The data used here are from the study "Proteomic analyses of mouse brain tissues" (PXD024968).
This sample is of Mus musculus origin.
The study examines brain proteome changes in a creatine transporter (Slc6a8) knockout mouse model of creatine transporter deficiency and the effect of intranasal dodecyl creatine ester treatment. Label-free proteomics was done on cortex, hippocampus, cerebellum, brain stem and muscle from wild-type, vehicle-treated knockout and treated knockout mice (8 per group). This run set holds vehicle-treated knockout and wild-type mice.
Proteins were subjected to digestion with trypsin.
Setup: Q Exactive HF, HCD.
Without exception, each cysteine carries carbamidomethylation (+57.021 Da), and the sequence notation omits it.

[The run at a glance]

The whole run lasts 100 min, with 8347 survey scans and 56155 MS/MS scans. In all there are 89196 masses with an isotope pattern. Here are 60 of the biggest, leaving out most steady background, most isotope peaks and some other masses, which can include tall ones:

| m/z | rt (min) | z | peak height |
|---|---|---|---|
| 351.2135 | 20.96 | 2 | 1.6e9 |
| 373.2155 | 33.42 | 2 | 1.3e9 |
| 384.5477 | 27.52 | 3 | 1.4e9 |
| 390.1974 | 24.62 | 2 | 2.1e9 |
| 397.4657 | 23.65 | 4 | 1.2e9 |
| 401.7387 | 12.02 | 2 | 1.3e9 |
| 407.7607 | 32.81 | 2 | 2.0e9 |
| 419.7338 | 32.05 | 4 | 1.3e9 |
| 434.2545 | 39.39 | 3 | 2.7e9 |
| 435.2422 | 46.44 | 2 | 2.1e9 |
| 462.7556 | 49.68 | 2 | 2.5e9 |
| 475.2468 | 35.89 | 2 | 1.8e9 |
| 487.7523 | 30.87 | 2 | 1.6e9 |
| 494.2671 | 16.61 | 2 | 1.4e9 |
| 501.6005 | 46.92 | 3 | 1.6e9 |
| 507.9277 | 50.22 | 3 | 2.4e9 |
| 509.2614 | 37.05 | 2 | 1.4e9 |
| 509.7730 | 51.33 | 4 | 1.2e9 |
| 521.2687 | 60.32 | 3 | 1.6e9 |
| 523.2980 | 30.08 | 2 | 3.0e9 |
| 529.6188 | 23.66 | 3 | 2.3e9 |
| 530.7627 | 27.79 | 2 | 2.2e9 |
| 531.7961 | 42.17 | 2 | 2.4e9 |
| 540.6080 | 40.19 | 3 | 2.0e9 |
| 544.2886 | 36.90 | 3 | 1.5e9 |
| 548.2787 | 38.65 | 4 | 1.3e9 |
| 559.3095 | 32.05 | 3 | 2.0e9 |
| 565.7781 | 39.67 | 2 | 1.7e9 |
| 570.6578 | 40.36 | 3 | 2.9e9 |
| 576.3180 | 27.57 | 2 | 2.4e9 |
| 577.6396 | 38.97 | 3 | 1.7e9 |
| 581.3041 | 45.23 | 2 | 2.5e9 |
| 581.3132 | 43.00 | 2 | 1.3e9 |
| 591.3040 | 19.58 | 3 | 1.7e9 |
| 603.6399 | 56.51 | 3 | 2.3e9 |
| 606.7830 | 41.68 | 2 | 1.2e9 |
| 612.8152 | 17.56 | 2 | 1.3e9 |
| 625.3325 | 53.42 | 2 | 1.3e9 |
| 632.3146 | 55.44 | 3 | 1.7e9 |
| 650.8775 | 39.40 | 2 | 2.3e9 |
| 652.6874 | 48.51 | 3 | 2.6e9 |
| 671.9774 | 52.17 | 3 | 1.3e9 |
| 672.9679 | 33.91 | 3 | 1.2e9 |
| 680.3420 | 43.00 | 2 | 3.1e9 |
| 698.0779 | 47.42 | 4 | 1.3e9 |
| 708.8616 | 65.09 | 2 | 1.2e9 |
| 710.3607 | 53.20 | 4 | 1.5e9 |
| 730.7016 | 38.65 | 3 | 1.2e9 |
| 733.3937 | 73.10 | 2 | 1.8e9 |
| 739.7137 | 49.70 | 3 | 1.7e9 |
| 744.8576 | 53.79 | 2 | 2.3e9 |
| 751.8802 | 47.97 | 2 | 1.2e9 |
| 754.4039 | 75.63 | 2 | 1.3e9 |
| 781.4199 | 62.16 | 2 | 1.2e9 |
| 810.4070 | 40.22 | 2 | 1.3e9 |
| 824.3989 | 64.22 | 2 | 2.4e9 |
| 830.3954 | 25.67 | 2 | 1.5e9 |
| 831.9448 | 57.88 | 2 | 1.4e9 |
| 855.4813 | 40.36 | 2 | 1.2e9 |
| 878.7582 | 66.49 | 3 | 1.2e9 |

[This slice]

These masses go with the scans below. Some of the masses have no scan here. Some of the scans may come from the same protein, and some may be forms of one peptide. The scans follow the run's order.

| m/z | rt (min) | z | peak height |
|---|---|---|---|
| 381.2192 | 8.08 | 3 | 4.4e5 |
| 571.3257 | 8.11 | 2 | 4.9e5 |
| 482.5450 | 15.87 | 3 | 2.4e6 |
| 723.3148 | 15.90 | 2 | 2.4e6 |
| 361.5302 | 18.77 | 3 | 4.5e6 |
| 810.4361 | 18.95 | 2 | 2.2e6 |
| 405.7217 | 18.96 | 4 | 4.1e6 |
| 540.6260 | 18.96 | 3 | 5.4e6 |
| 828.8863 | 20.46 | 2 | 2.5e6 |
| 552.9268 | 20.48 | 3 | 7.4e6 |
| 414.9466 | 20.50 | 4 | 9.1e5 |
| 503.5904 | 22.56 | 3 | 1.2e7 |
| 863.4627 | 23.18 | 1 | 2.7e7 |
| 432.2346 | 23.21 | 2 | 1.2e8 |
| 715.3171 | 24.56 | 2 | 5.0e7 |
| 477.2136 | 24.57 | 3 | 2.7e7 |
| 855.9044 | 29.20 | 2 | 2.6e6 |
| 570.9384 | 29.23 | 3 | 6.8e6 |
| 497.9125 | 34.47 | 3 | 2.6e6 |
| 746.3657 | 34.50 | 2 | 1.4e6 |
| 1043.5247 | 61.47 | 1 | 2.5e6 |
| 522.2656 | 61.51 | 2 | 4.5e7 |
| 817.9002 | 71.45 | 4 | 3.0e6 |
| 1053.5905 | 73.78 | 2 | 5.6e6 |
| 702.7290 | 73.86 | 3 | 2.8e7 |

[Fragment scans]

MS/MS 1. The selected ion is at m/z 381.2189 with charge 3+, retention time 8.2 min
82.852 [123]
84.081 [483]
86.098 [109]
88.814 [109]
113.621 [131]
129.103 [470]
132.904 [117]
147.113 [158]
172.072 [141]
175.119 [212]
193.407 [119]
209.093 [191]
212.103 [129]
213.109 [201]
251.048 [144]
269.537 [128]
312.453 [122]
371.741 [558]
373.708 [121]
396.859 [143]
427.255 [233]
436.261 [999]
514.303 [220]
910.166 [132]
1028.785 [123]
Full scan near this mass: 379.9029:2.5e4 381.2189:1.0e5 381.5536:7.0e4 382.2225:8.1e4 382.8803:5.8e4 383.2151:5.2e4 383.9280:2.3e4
Candidate: NGVEVRPSKR (confidence 0.99)
From: Myosin-binding protein C, fast-type (Mybpc2, Q5XKE0)
Matched peaks: 84.081 is imm K-17, 172.072 is b2, 175.119 is y1, 371.741 is y6^2, 427.255 is y7-18^2, 436.261 is y7^2, 514.303 is y9^2

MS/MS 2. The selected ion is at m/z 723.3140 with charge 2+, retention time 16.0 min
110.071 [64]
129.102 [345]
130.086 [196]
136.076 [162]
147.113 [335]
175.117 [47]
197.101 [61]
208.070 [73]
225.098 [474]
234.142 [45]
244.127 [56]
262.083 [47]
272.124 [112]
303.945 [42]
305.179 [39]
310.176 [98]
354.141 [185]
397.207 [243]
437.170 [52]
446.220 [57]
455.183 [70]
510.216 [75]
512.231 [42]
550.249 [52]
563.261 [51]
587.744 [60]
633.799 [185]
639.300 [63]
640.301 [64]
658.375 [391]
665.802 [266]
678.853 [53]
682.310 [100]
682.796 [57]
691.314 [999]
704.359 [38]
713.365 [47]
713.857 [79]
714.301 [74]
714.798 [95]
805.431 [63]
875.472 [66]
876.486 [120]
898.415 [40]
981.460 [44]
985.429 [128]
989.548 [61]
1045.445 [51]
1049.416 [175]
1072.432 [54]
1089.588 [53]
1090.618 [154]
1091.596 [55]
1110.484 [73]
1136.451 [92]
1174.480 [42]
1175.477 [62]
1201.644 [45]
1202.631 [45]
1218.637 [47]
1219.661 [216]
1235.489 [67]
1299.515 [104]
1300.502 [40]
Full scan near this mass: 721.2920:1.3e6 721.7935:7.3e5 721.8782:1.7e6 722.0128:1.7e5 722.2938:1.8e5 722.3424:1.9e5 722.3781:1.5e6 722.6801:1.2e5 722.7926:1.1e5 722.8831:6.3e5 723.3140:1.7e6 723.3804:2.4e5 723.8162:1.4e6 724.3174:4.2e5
Candidate: DGVEM[Oxidation]TREDSYK (confidence 0.99)
From: Myosin-binding protein C, fast-type (Mybpc2, Q5XKE0)
Matched peaks: 129.102 is y1-18, 130.086 is y1-17, 136.076 is imm Y, 147.113 is y1, 244.127 is a3, 272.124 is b3, 310.176 is y2, 397.207 is y3, 512.231 is y4, 587.744 is y9^2, 633.799 is y11-64^2, 665.802 is y11^2, 691.314 is prec-64^2, 714.301 is prec-18^2, 714.798 is prec-17^2, 898.415 is y7, 981.460 is y8-64, 1045.445 is y8, 1049.416 is b9, 1136.451 is b10, 1299.515 is b11

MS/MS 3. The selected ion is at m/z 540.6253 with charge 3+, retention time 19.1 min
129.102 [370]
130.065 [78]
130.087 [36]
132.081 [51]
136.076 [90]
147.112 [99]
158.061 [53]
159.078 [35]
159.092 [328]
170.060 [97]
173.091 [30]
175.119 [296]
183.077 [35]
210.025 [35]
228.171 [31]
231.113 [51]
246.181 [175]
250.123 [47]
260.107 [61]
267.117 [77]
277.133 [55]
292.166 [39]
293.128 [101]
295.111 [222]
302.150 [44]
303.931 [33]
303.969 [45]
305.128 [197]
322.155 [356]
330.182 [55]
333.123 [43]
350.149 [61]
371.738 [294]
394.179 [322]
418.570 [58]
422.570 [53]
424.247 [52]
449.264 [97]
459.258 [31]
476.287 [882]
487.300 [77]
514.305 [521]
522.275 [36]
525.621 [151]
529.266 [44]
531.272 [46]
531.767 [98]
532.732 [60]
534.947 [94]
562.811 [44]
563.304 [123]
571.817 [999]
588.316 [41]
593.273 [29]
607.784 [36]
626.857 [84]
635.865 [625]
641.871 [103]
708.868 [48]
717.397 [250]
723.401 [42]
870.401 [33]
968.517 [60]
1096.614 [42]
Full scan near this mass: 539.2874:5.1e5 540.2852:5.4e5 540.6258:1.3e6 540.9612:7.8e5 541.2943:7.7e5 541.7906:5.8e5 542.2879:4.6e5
Compared with scan 1, the neutral mass is about 478.22 Da heavier. Shared peaks include that scan's y1, y6^2 and y9^2.
Candidate: WYKN[Deamidated]GVEVRPSKR (confidence 0.99)
From: Myosin-binding protein C, fast-type (Mybpc2, Q5XKE0)
Matched peaks: 136.076 is imm Y, 159.092 is imm W, 175.119 is y1, 231.113 is b3-17^2, 292.166 is internal-YK, 322.155 is a2, 350.149 is b2, 371.738 is y6^2, 424.247 is y11^3, 487.300 is y4, 514.305 is y9^2, 534.947 is prec-17^3, 562.811 is y10-18^2, 563.304 is y10-17^2, 571.817 is y10^2, 593.273 is b4, 626.857 is y11-18^2, 635.865 is y11^2, 717.397 is y12^2

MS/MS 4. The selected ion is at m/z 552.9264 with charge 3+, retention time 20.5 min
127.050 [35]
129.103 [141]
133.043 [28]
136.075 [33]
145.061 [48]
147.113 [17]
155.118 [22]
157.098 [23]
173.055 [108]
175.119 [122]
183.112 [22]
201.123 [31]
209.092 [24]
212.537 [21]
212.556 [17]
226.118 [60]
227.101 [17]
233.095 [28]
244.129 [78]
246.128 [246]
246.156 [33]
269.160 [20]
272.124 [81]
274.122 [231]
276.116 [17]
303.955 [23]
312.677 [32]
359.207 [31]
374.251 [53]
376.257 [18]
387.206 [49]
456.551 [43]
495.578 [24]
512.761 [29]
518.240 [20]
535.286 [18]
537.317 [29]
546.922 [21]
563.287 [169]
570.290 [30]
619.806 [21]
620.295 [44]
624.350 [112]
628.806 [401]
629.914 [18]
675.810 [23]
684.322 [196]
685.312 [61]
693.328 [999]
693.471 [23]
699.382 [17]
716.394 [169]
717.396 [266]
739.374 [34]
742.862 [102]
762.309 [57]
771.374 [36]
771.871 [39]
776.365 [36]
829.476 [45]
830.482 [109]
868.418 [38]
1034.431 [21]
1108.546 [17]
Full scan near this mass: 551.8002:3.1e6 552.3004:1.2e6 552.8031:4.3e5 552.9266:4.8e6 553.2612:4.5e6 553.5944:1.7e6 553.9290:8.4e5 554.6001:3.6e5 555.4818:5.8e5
Relative to scan 2, this peptide measures about 211.14 Da heavier. The peaks in common include that scan's b3. Moved by the same mass, divided by the ion's charge: that scan's y9^2 to 693.328 (y11^2 here), y11^2 to 771.374 (y13^2 here).
Candidate: DGVEMTREDSYKAR (confidence 0.99)
From: Myosin-binding protein C, fast-type (Mybpc2, Q5XKE0)
Matched peaks: 129.103 is internal-GV-28, 136.075 is imm Y, 145.061 is a2, 157.098 is internal-GV, 173.055 is b2, 175.119 is y1, 233.095 is internal-MT, 244.129 is a3, 246.156 is y2, 269.160 is y4^2, 272.124 is b3, 312.677 is y5^2, 374.251 is y3, 495.578 is y12^3, 512.761 is y8^2, 518.240 is internal-EMTR, 537.317 is y4, 546.922 is prec-18^3, 563.287 is y9^2, 619.806 is y10-18^2, 620.295 is y10-17^2, 624.350 is y5, 628.806 is y10^2, 684.322 is y11-18^2, 693.328 is y11^2, 739.374 is y6, 742.862 is y12^2, 771.374 is y13^2, 771.871 is y13^2 iso1, 868.418 is y7, 1108.546 is y9-17

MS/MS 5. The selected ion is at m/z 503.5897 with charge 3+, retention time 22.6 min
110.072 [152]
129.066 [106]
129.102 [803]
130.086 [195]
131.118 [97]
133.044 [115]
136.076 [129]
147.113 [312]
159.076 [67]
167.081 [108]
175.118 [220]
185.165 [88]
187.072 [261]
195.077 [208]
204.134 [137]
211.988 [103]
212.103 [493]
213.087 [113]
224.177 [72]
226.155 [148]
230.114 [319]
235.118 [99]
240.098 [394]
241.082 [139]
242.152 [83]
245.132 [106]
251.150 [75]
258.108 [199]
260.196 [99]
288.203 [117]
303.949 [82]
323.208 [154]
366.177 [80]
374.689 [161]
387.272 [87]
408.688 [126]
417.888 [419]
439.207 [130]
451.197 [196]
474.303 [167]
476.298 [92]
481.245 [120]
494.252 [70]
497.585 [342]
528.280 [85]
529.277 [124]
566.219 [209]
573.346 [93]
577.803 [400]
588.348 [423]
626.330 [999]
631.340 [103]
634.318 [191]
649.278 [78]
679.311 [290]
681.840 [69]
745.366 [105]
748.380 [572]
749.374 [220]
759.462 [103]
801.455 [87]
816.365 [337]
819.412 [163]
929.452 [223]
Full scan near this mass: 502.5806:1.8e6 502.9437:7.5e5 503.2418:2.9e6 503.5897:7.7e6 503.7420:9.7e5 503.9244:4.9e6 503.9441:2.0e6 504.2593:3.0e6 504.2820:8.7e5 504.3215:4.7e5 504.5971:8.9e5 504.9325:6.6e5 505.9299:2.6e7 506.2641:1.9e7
Candidate: QEPPKIHLDCSGK (confidence 0.99)
From: Myosin-binding protein C, fast-type (Mybpc2, Q5XKE0)
Matched peaks: 110.072 is imm H, 129.102 is y1-18, 130.086 is y1-17, 133.044 is imm C(cam), 147.113 is y1, 204.134 is y2, 226.155 is internal-PK, 230.114 is a2, 240.098 is b2-18, 241.082 is b2-17, 251.150 is internal-IH, 258.108 is b2, 323.208 is internal-PPK, 366.177 is internal-HLD, 408.688 is y7^2, 417.888 is y11^3, 451.197 is y4, 476.298 is internal-PKIH, 497.585 is prec-18^3, 529.277 is y9^2, 566.219 is y5, 577.803 is y10^2, 626.330 is y11^2, 679.311 is y6, 816.365 is y7, 929.452 is y8

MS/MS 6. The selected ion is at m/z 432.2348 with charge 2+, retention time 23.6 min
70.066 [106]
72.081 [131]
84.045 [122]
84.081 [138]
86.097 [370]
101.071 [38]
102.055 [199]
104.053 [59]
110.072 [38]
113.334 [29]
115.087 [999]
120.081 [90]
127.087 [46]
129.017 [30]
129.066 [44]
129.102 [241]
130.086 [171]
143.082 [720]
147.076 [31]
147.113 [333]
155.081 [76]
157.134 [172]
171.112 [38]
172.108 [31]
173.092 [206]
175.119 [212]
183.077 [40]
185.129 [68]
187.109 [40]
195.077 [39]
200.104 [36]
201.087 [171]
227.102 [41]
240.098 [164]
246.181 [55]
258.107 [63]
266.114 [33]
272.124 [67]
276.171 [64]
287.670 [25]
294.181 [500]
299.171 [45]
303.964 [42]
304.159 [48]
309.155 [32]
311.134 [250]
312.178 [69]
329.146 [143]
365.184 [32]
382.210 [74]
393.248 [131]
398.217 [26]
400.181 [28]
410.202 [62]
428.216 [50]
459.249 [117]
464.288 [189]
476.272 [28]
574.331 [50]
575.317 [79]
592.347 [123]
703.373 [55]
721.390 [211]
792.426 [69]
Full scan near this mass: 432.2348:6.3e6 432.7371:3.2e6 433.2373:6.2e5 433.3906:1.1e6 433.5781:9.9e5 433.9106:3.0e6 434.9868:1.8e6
Candidate: AAEQAVFK (confidence 0.99)
From: Myosin-binding protein C, fast-type (Mybpc2, Q5XKE0)
Matched peaks: 72.081 is imm V, 84.045 is imm E-18, 84.081 is imm K-17, 101.071 is imm Q, 102.055 is imm E, 115.087 is a2, 120.081 is imm F, 129.102 is y1-18, 130.086 is y1-17, 143.082 is b2, 147.113 is y1, 171.112 is internal-AV, 172.108 is internal-QA-28, 173.092 is internal-AE-28, 183.077 is internal-AE-18, 200.104 is internal-QA, 201.087 is internal-AE, 240.098 is internal-EQ-18, 258.107 is internal-EQ, 272.124 is b3, 276.171 is y2-18, 294.181 is y2, 299.171 is internal-QAV, 311.134 is internal-AEQ-18, 329.146 is internal-AEQ, 393.248 is y3, 400.181 is b4, 428.216 is internal-EQAV, 464.288 is y4, 575.317 is y5-17, 592.347 is y5, 703.373 is y6-18, 721.390 is y6, 792.426 is y7

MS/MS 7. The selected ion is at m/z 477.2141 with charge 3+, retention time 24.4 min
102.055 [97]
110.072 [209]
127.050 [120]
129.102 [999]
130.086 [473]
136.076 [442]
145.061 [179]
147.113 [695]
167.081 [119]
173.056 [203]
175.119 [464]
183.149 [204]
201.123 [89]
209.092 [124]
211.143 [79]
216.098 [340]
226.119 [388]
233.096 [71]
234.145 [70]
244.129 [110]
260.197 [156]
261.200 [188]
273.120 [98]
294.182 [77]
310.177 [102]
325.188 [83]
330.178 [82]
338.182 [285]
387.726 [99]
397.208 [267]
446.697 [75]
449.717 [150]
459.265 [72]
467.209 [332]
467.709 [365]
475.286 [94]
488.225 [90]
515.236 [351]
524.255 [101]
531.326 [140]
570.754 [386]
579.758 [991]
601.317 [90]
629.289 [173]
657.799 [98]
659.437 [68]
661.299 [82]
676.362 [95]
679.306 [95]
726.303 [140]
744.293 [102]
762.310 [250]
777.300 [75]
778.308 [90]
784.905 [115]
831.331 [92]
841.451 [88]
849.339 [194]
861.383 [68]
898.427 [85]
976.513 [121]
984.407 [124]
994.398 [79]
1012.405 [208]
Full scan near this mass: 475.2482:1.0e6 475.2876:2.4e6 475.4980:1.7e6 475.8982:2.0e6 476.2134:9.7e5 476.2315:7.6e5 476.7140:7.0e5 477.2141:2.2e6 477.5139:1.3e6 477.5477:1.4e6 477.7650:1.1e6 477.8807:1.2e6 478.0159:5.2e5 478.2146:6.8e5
Against scan 2, the neutral mass is about 15.99 Da lighter. Recurring here: scan 2's y1, y2, y3 and y7. Shifted by that mass, divided by the ion's charge: scan 2's y9^2 to 579.758, y11^2 to 657.799.
Candidate: DGVEMTREDSYK (confidence 0.99)
From: Myosin-binding protein C, fast-type (Mybpc2, Q5XKE0)
Matched peaks: 102.055 is imm E, 129.102 is y1-18, 130.086 is y1-17, 136.076 is imm Y, 145.061 is a2, 147.113 is y1, 173.056 is b2, 244.129 is a3, 310.177 is y2, 397.208 is y3, 449.717 is y7^2, 515.236 is y8^2, 570.754 is y9-18^2, 579.758 is y9^2, 629.289 is y10^2, 657.799 is y11^2, 898.427 is y7

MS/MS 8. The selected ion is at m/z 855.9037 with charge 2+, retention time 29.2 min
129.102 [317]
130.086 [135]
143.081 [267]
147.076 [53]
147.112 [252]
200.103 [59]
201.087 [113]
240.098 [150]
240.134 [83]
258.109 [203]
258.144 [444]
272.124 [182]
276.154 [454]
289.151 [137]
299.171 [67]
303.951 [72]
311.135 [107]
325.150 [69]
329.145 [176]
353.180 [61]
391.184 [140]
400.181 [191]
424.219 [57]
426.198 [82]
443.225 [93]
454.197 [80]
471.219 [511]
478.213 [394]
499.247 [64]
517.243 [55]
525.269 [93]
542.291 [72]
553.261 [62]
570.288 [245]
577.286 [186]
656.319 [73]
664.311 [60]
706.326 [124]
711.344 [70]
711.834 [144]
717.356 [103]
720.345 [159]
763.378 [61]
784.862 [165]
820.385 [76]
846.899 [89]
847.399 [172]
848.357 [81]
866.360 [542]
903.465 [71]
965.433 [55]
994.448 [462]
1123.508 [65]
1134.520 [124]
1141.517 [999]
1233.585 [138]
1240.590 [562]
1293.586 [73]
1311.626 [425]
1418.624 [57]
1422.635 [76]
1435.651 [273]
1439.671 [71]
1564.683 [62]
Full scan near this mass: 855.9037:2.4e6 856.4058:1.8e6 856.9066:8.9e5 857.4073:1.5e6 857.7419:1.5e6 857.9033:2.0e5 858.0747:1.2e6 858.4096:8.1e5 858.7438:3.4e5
Compared with scan 6, this peptide measures about 847.34 Da heavier. Shared peaks include that scan's b2, b3, b4 and y1. Shifted by that mass: that scan's y2 to 1141.517 (y9 here), y3 to 1240.590 (y10 here), y4 to 1311.626 (y11 here), y5 to 1439.671 (y12 here).
Candidate: AAEQAVFKCEVSDEK (confidence 0.99)
From: Myosin-binding protein C, fast-type (Mybpc2, Q5XKE0)
Matched peaks: 129.102 is y1-18, 130.086 is y1-17, 143.081 is b2, 147.112 is y1, 200.103 is internal-QA, 201.087 is internal-AE, 240.098 is internal-EQ-18, 258.109 is internal-EQ, 258.144 is y2-18, 272.124 is b3, 276.154 is y2, 299.171 is internal-QAV, 311.135 is internal-AEQ-18, 329.145 is internal-AEQ, 391.184 is y3, 400.181 is b4, 443.225 is a5, 454.197 is b5-17, 471.219 is b5, 478.213 is y4, 517.243 is internal-KCEV, 542.291 is a6, 553.261 is b6-17, 570.288 is b6, 577.286 is y5, 656.319 is y11^2, 706.326 is y6, 711.344 is y12-18^2, 711.834 is y12-17^2, 717.356 is b7, 720.345 is y12^2, 784.862 is y13^2, 820.385 is y14^2, 846.899 is prec-18^2, 847.399 is prec-17^2, 848.357 is y7-18, 866.360 is y7, 994.448 is y8, 1123.508 is y9-18, 1134.520 is b10, 1141.517 is y9, 1233.585 is b11, 1240.590 is y10, 1311.626 is y11, 1418.624 is b13-17, 1435.651 is b13, 1439.671 is y12, 1564.683 is b14

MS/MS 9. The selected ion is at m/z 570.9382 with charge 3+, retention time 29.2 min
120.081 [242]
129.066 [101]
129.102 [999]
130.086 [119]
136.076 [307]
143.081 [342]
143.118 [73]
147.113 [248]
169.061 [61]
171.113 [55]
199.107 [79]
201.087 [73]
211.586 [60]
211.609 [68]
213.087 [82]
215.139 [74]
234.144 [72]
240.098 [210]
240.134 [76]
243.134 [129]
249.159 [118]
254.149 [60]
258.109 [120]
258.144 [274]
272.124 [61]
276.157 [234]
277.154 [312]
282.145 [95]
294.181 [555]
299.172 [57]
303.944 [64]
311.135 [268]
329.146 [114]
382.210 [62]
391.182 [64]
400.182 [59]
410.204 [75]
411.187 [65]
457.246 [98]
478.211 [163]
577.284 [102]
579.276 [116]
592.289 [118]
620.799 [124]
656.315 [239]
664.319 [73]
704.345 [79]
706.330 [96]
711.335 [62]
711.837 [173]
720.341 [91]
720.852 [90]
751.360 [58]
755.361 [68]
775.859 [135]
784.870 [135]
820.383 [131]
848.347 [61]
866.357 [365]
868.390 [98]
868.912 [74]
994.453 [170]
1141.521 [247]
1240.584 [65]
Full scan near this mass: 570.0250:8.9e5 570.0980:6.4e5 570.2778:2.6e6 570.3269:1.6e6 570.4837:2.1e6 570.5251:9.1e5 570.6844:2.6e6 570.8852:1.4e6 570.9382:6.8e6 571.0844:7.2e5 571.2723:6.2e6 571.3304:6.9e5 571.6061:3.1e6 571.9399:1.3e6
Same neutral mass as scan 8, in a different charge state and at about the same time. Shared peaks include that scan's y7, y8, y9, y10, y11^2, y12^2, y13^2 and y14^2.
Candidate: AAEQAVFKCEVSDEK (confidence 0.99)
From: Myosin-binding protein C, fast-type (Mybpc2, Q5XKE0)
Matched peaks: 120.081 is imm F, 129.102 is y1-18, 130.086 is y1-17, 143.081 is b2, 143.118 is internal-AV-28, 147.113 is y1, 171.113 is internal-AV, 201.087 is internal-AE, 240.098 is internal-EQ-18, 258.109 is internal-EQ, 258.144 is y2-18, 272.124 is b3, 276.157 is y2, 299.172 is internal-QAV, 311.135 is internal-AEQ-18, 329.146 is internal-AEQ, 391.182 is y3, 400.182 is b4, 478.211 is y4, 577.284 is y5, 620.799 is y10^2, 656.315 is y11^2, 706.330 is y6, 711.335 is y12-18^2, 711.837 is y12-17^2, 720.341 is y12^2, 775.859 is y13-18^2, 784.870 is y13^2, 820.383 is y14^2, 848.347 is y7-18, 866.357 is y7, 994.453 is y8, 1141.521 is y9, 1240.584 is y10

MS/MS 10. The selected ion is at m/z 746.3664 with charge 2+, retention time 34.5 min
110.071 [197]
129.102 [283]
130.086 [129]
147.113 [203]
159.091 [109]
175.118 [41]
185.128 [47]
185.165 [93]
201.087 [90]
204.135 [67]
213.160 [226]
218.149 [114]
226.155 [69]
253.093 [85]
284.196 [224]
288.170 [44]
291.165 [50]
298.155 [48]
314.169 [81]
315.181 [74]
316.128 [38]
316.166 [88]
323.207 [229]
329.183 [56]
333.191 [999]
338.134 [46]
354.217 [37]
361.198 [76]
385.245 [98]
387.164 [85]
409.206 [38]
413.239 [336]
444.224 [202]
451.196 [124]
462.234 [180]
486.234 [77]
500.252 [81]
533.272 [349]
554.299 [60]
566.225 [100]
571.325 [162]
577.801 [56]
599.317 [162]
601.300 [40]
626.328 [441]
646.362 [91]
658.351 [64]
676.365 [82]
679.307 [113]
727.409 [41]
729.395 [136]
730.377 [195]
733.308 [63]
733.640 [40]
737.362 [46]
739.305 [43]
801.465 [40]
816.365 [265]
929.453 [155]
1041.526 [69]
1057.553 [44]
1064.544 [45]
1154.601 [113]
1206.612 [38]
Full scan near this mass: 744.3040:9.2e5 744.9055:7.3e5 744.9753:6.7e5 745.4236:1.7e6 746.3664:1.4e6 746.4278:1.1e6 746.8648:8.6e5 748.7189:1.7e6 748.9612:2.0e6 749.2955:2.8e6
Against scan 5, the neutral mass is about 17.03 Da lighter. Shared peaks include that scan's y2, y4, y5, y6, y7, y8, y10^2 and y11^2.
Candidate: [Gln->pyro-Glu]-QEPPKIHLDCSGK (confidence 0.99)
From: Myosin-binding protein C, fast-type (Mybpc2, Q5XKE0)
Matched peaks: 110.071 is imm H, 129.102 is y1-18, 130.086 is y1-17, 147.113 is y1, 204.135 is y2, 291.165 is y3, 323.207 is internal-PPK, 338.134 is b3, 451.196 is y4, 566.225 is y5, 577.801 is y10^2, 626.328 is y11^2, 658.351 is b6-18, 676.365 is b6, 679.307 is y6, 737.362 is prec-18^2, 816.365 is y7, 929.453 is y8, 1041.526 is b9, 1057.553 is y9, 1154.601 is y10

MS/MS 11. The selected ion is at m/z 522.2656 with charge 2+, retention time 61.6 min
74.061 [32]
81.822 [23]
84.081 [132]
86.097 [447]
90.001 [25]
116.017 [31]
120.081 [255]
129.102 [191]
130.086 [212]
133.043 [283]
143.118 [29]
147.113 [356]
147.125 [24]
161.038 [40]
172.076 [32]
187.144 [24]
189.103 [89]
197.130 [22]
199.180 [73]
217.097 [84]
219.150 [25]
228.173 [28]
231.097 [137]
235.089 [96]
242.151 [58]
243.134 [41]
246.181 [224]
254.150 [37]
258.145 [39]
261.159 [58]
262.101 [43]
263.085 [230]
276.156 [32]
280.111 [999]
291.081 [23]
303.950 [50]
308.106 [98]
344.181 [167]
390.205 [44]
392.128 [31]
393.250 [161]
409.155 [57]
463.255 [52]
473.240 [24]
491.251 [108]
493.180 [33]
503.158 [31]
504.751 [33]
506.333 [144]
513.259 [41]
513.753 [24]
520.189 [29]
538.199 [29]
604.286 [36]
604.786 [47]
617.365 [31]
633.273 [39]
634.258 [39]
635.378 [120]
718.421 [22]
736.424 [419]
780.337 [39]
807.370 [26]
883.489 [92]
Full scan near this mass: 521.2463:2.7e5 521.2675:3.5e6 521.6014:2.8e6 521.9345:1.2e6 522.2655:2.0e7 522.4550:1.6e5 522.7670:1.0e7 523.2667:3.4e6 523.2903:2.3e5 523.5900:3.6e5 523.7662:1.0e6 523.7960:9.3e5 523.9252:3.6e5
Candidate: CFTELFVK (confidence 0.99)
From: Myosin-binding protein C, fast-type (Mybpc2, Q5XKE0)
Matched peaks: 74.061 is imm T, 84.081 is imm K-17, 86.097 is imm L/I, 120.081 is imm F, 129.102 is y1-18, 130.086 is y1-17, 133.043 is a1, 147.113 is y1, 231.097 is internal-TE, 243.134 is internal-EL, 246.181 is y2, 261.159 is internal-LF, 280.111 is a2, 308.106 is b2, 344.181 is internal-TEL, 390.205 is internal-ELF, 393.250 is y3, 409.155 is b3, 491.251 is internal-FTEL, 506.333 is y4, 513.259 is prec-18^2, 513.753 is prec-17^2, 520.189 is b4-18, 538.199 is b4, 617.365 is y5-18, 633.273 is b5-18, 635.378 is y5, 736.424 is y6, 780.337 is b6-18, 883.489 is y7

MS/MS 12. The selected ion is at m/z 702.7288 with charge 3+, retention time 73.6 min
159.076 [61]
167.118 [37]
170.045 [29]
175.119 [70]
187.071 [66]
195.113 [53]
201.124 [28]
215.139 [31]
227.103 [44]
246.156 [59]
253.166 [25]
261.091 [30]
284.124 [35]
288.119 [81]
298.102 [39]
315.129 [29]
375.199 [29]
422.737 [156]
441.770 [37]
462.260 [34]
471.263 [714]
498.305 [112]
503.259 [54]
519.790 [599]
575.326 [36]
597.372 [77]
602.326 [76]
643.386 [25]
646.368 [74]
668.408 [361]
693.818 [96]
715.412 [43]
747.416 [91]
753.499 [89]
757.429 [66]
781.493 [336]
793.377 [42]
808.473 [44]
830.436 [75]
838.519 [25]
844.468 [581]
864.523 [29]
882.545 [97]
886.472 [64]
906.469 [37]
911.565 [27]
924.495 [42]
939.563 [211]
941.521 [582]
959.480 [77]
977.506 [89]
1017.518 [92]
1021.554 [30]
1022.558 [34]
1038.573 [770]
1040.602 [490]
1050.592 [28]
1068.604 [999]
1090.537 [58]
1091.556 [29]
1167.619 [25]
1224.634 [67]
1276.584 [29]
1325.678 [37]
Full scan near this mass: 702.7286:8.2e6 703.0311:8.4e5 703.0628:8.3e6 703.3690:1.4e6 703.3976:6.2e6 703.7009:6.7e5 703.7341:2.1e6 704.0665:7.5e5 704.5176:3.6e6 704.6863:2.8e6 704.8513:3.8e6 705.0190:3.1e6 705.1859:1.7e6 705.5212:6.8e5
Candidate: LRLDVAITGEPPPTATWLR (confidence 0.99)
From: Myosin-binding protein C, fast-type (Mybpc2, Q5XKE0)
Matched peaks: 159.076 is internal-TG, 167.118 is internal-PP-28, 175.119 is y1, 187.071 is internal-GE, 195.113 is internal-PP, 215.139 is internal-IT, 227.103 is internal-EP, 253.166 is b2-17, 284.124 is internal-GEP, 288.119 is internal-TGE, 422.737 is y7^2, 441.770 is b8^2, 462.260 is y8-18^2, 471.263 is y8^2, 498.305 is b4, 519.790 is y9^2, 575.326 is y4, 597.372 is b5, 646.368 is y5, 668.408 is b6, 747.416 is y6, 753.499 is a7, 757.429 is b15-18^2, 781.493 is b7, 844.468 is y7, 864.523 is b8-18, 882.545 is b8, 911.565 is a9, 924.495 is y8-17, 939.563 is b9, 941.521 is y8, 1021.554 is y9-17, 1022.558 is y9-17 iso1, 1038.573 is y9, 1050.592 is b10-18, 1068.604 is b10, 1167.619 is y10, 1224.634 is y11, 1325.678 is y12

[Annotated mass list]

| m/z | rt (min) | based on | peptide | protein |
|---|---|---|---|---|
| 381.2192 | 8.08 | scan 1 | NGVEVRPSKR | Mybpc2 |
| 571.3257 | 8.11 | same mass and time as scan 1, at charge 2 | NGVEVRPSKR | Mybpc2 |
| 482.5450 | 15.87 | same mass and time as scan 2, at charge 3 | DGVEM[Oxidation]TREDSYK | Mybpc2 |
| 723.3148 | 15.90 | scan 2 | DGVEM[Oxidation]TREDSYK | Mybpc2 |
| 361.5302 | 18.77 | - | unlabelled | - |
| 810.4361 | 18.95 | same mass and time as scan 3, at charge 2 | WYKN[Deamidated]GVEVRPSKR | Mybpc2 |
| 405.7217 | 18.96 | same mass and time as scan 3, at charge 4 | WYKN[Deamidated]GVEVRPSKR | Mybpc2 |
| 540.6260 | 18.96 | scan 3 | WYKN[Deamidated]GVEVRPSKR | Mybpc2 |
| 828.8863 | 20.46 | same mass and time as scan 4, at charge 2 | DGVEMTREDSYKAR | Mybpc2 |
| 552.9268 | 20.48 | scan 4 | DGVEMTREDSYKAR | Mybpc2 |
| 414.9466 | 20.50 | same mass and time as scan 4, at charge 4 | DGVEMTREDSYKAR | Mybpc2 |
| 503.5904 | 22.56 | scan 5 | QEPPKIHLDCSGK | Mybpc2 |
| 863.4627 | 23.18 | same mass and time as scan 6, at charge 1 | AAEQAVFK | Mybpc2 |
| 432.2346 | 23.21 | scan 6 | AAEQAVFK | Mybpc2 |
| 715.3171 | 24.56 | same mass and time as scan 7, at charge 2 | DGVEMTREDSYK | Mybpc2 |
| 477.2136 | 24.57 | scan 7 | DGVEMTREDSYK | Mybpc2 |
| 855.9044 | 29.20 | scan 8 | AAEQAVFKCEVSDEK | Mybpc2 |
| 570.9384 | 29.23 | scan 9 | AAEQAVFKCEVSDEK | Mybpc2 |
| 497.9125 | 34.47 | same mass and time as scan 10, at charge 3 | [Gln->pyro-Glu]-QEPPKIHLDCSGK | Mybpc2 |
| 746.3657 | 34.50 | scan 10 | [Gln->pyro-Glu]-QEPPKIHLDCSGK | Mybpc2 |
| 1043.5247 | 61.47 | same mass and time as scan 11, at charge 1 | CFTELFVK | Mybpc2 |
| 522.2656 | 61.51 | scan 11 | CFTELFVK | Mybpc2 |
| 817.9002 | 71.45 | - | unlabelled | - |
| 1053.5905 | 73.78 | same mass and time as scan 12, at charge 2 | LRLDVAITGEPPPTATWLR | Mybpc2 |
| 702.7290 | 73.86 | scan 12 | LRLDVAITGEPPPTATWLR | Mybpc2 |

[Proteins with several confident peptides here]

- Scans 1, 2, 3, 4, 5, 6, 7, 8, 9, 10, 11 and 12: 9 peptides of Myosin-binding protein C, fast-type (Mybpc2, Q5XKE0). These scans cover residues 330-337, 376-389, 447-461, 466-478, 531-543 and 557-575 of its 1136 residues.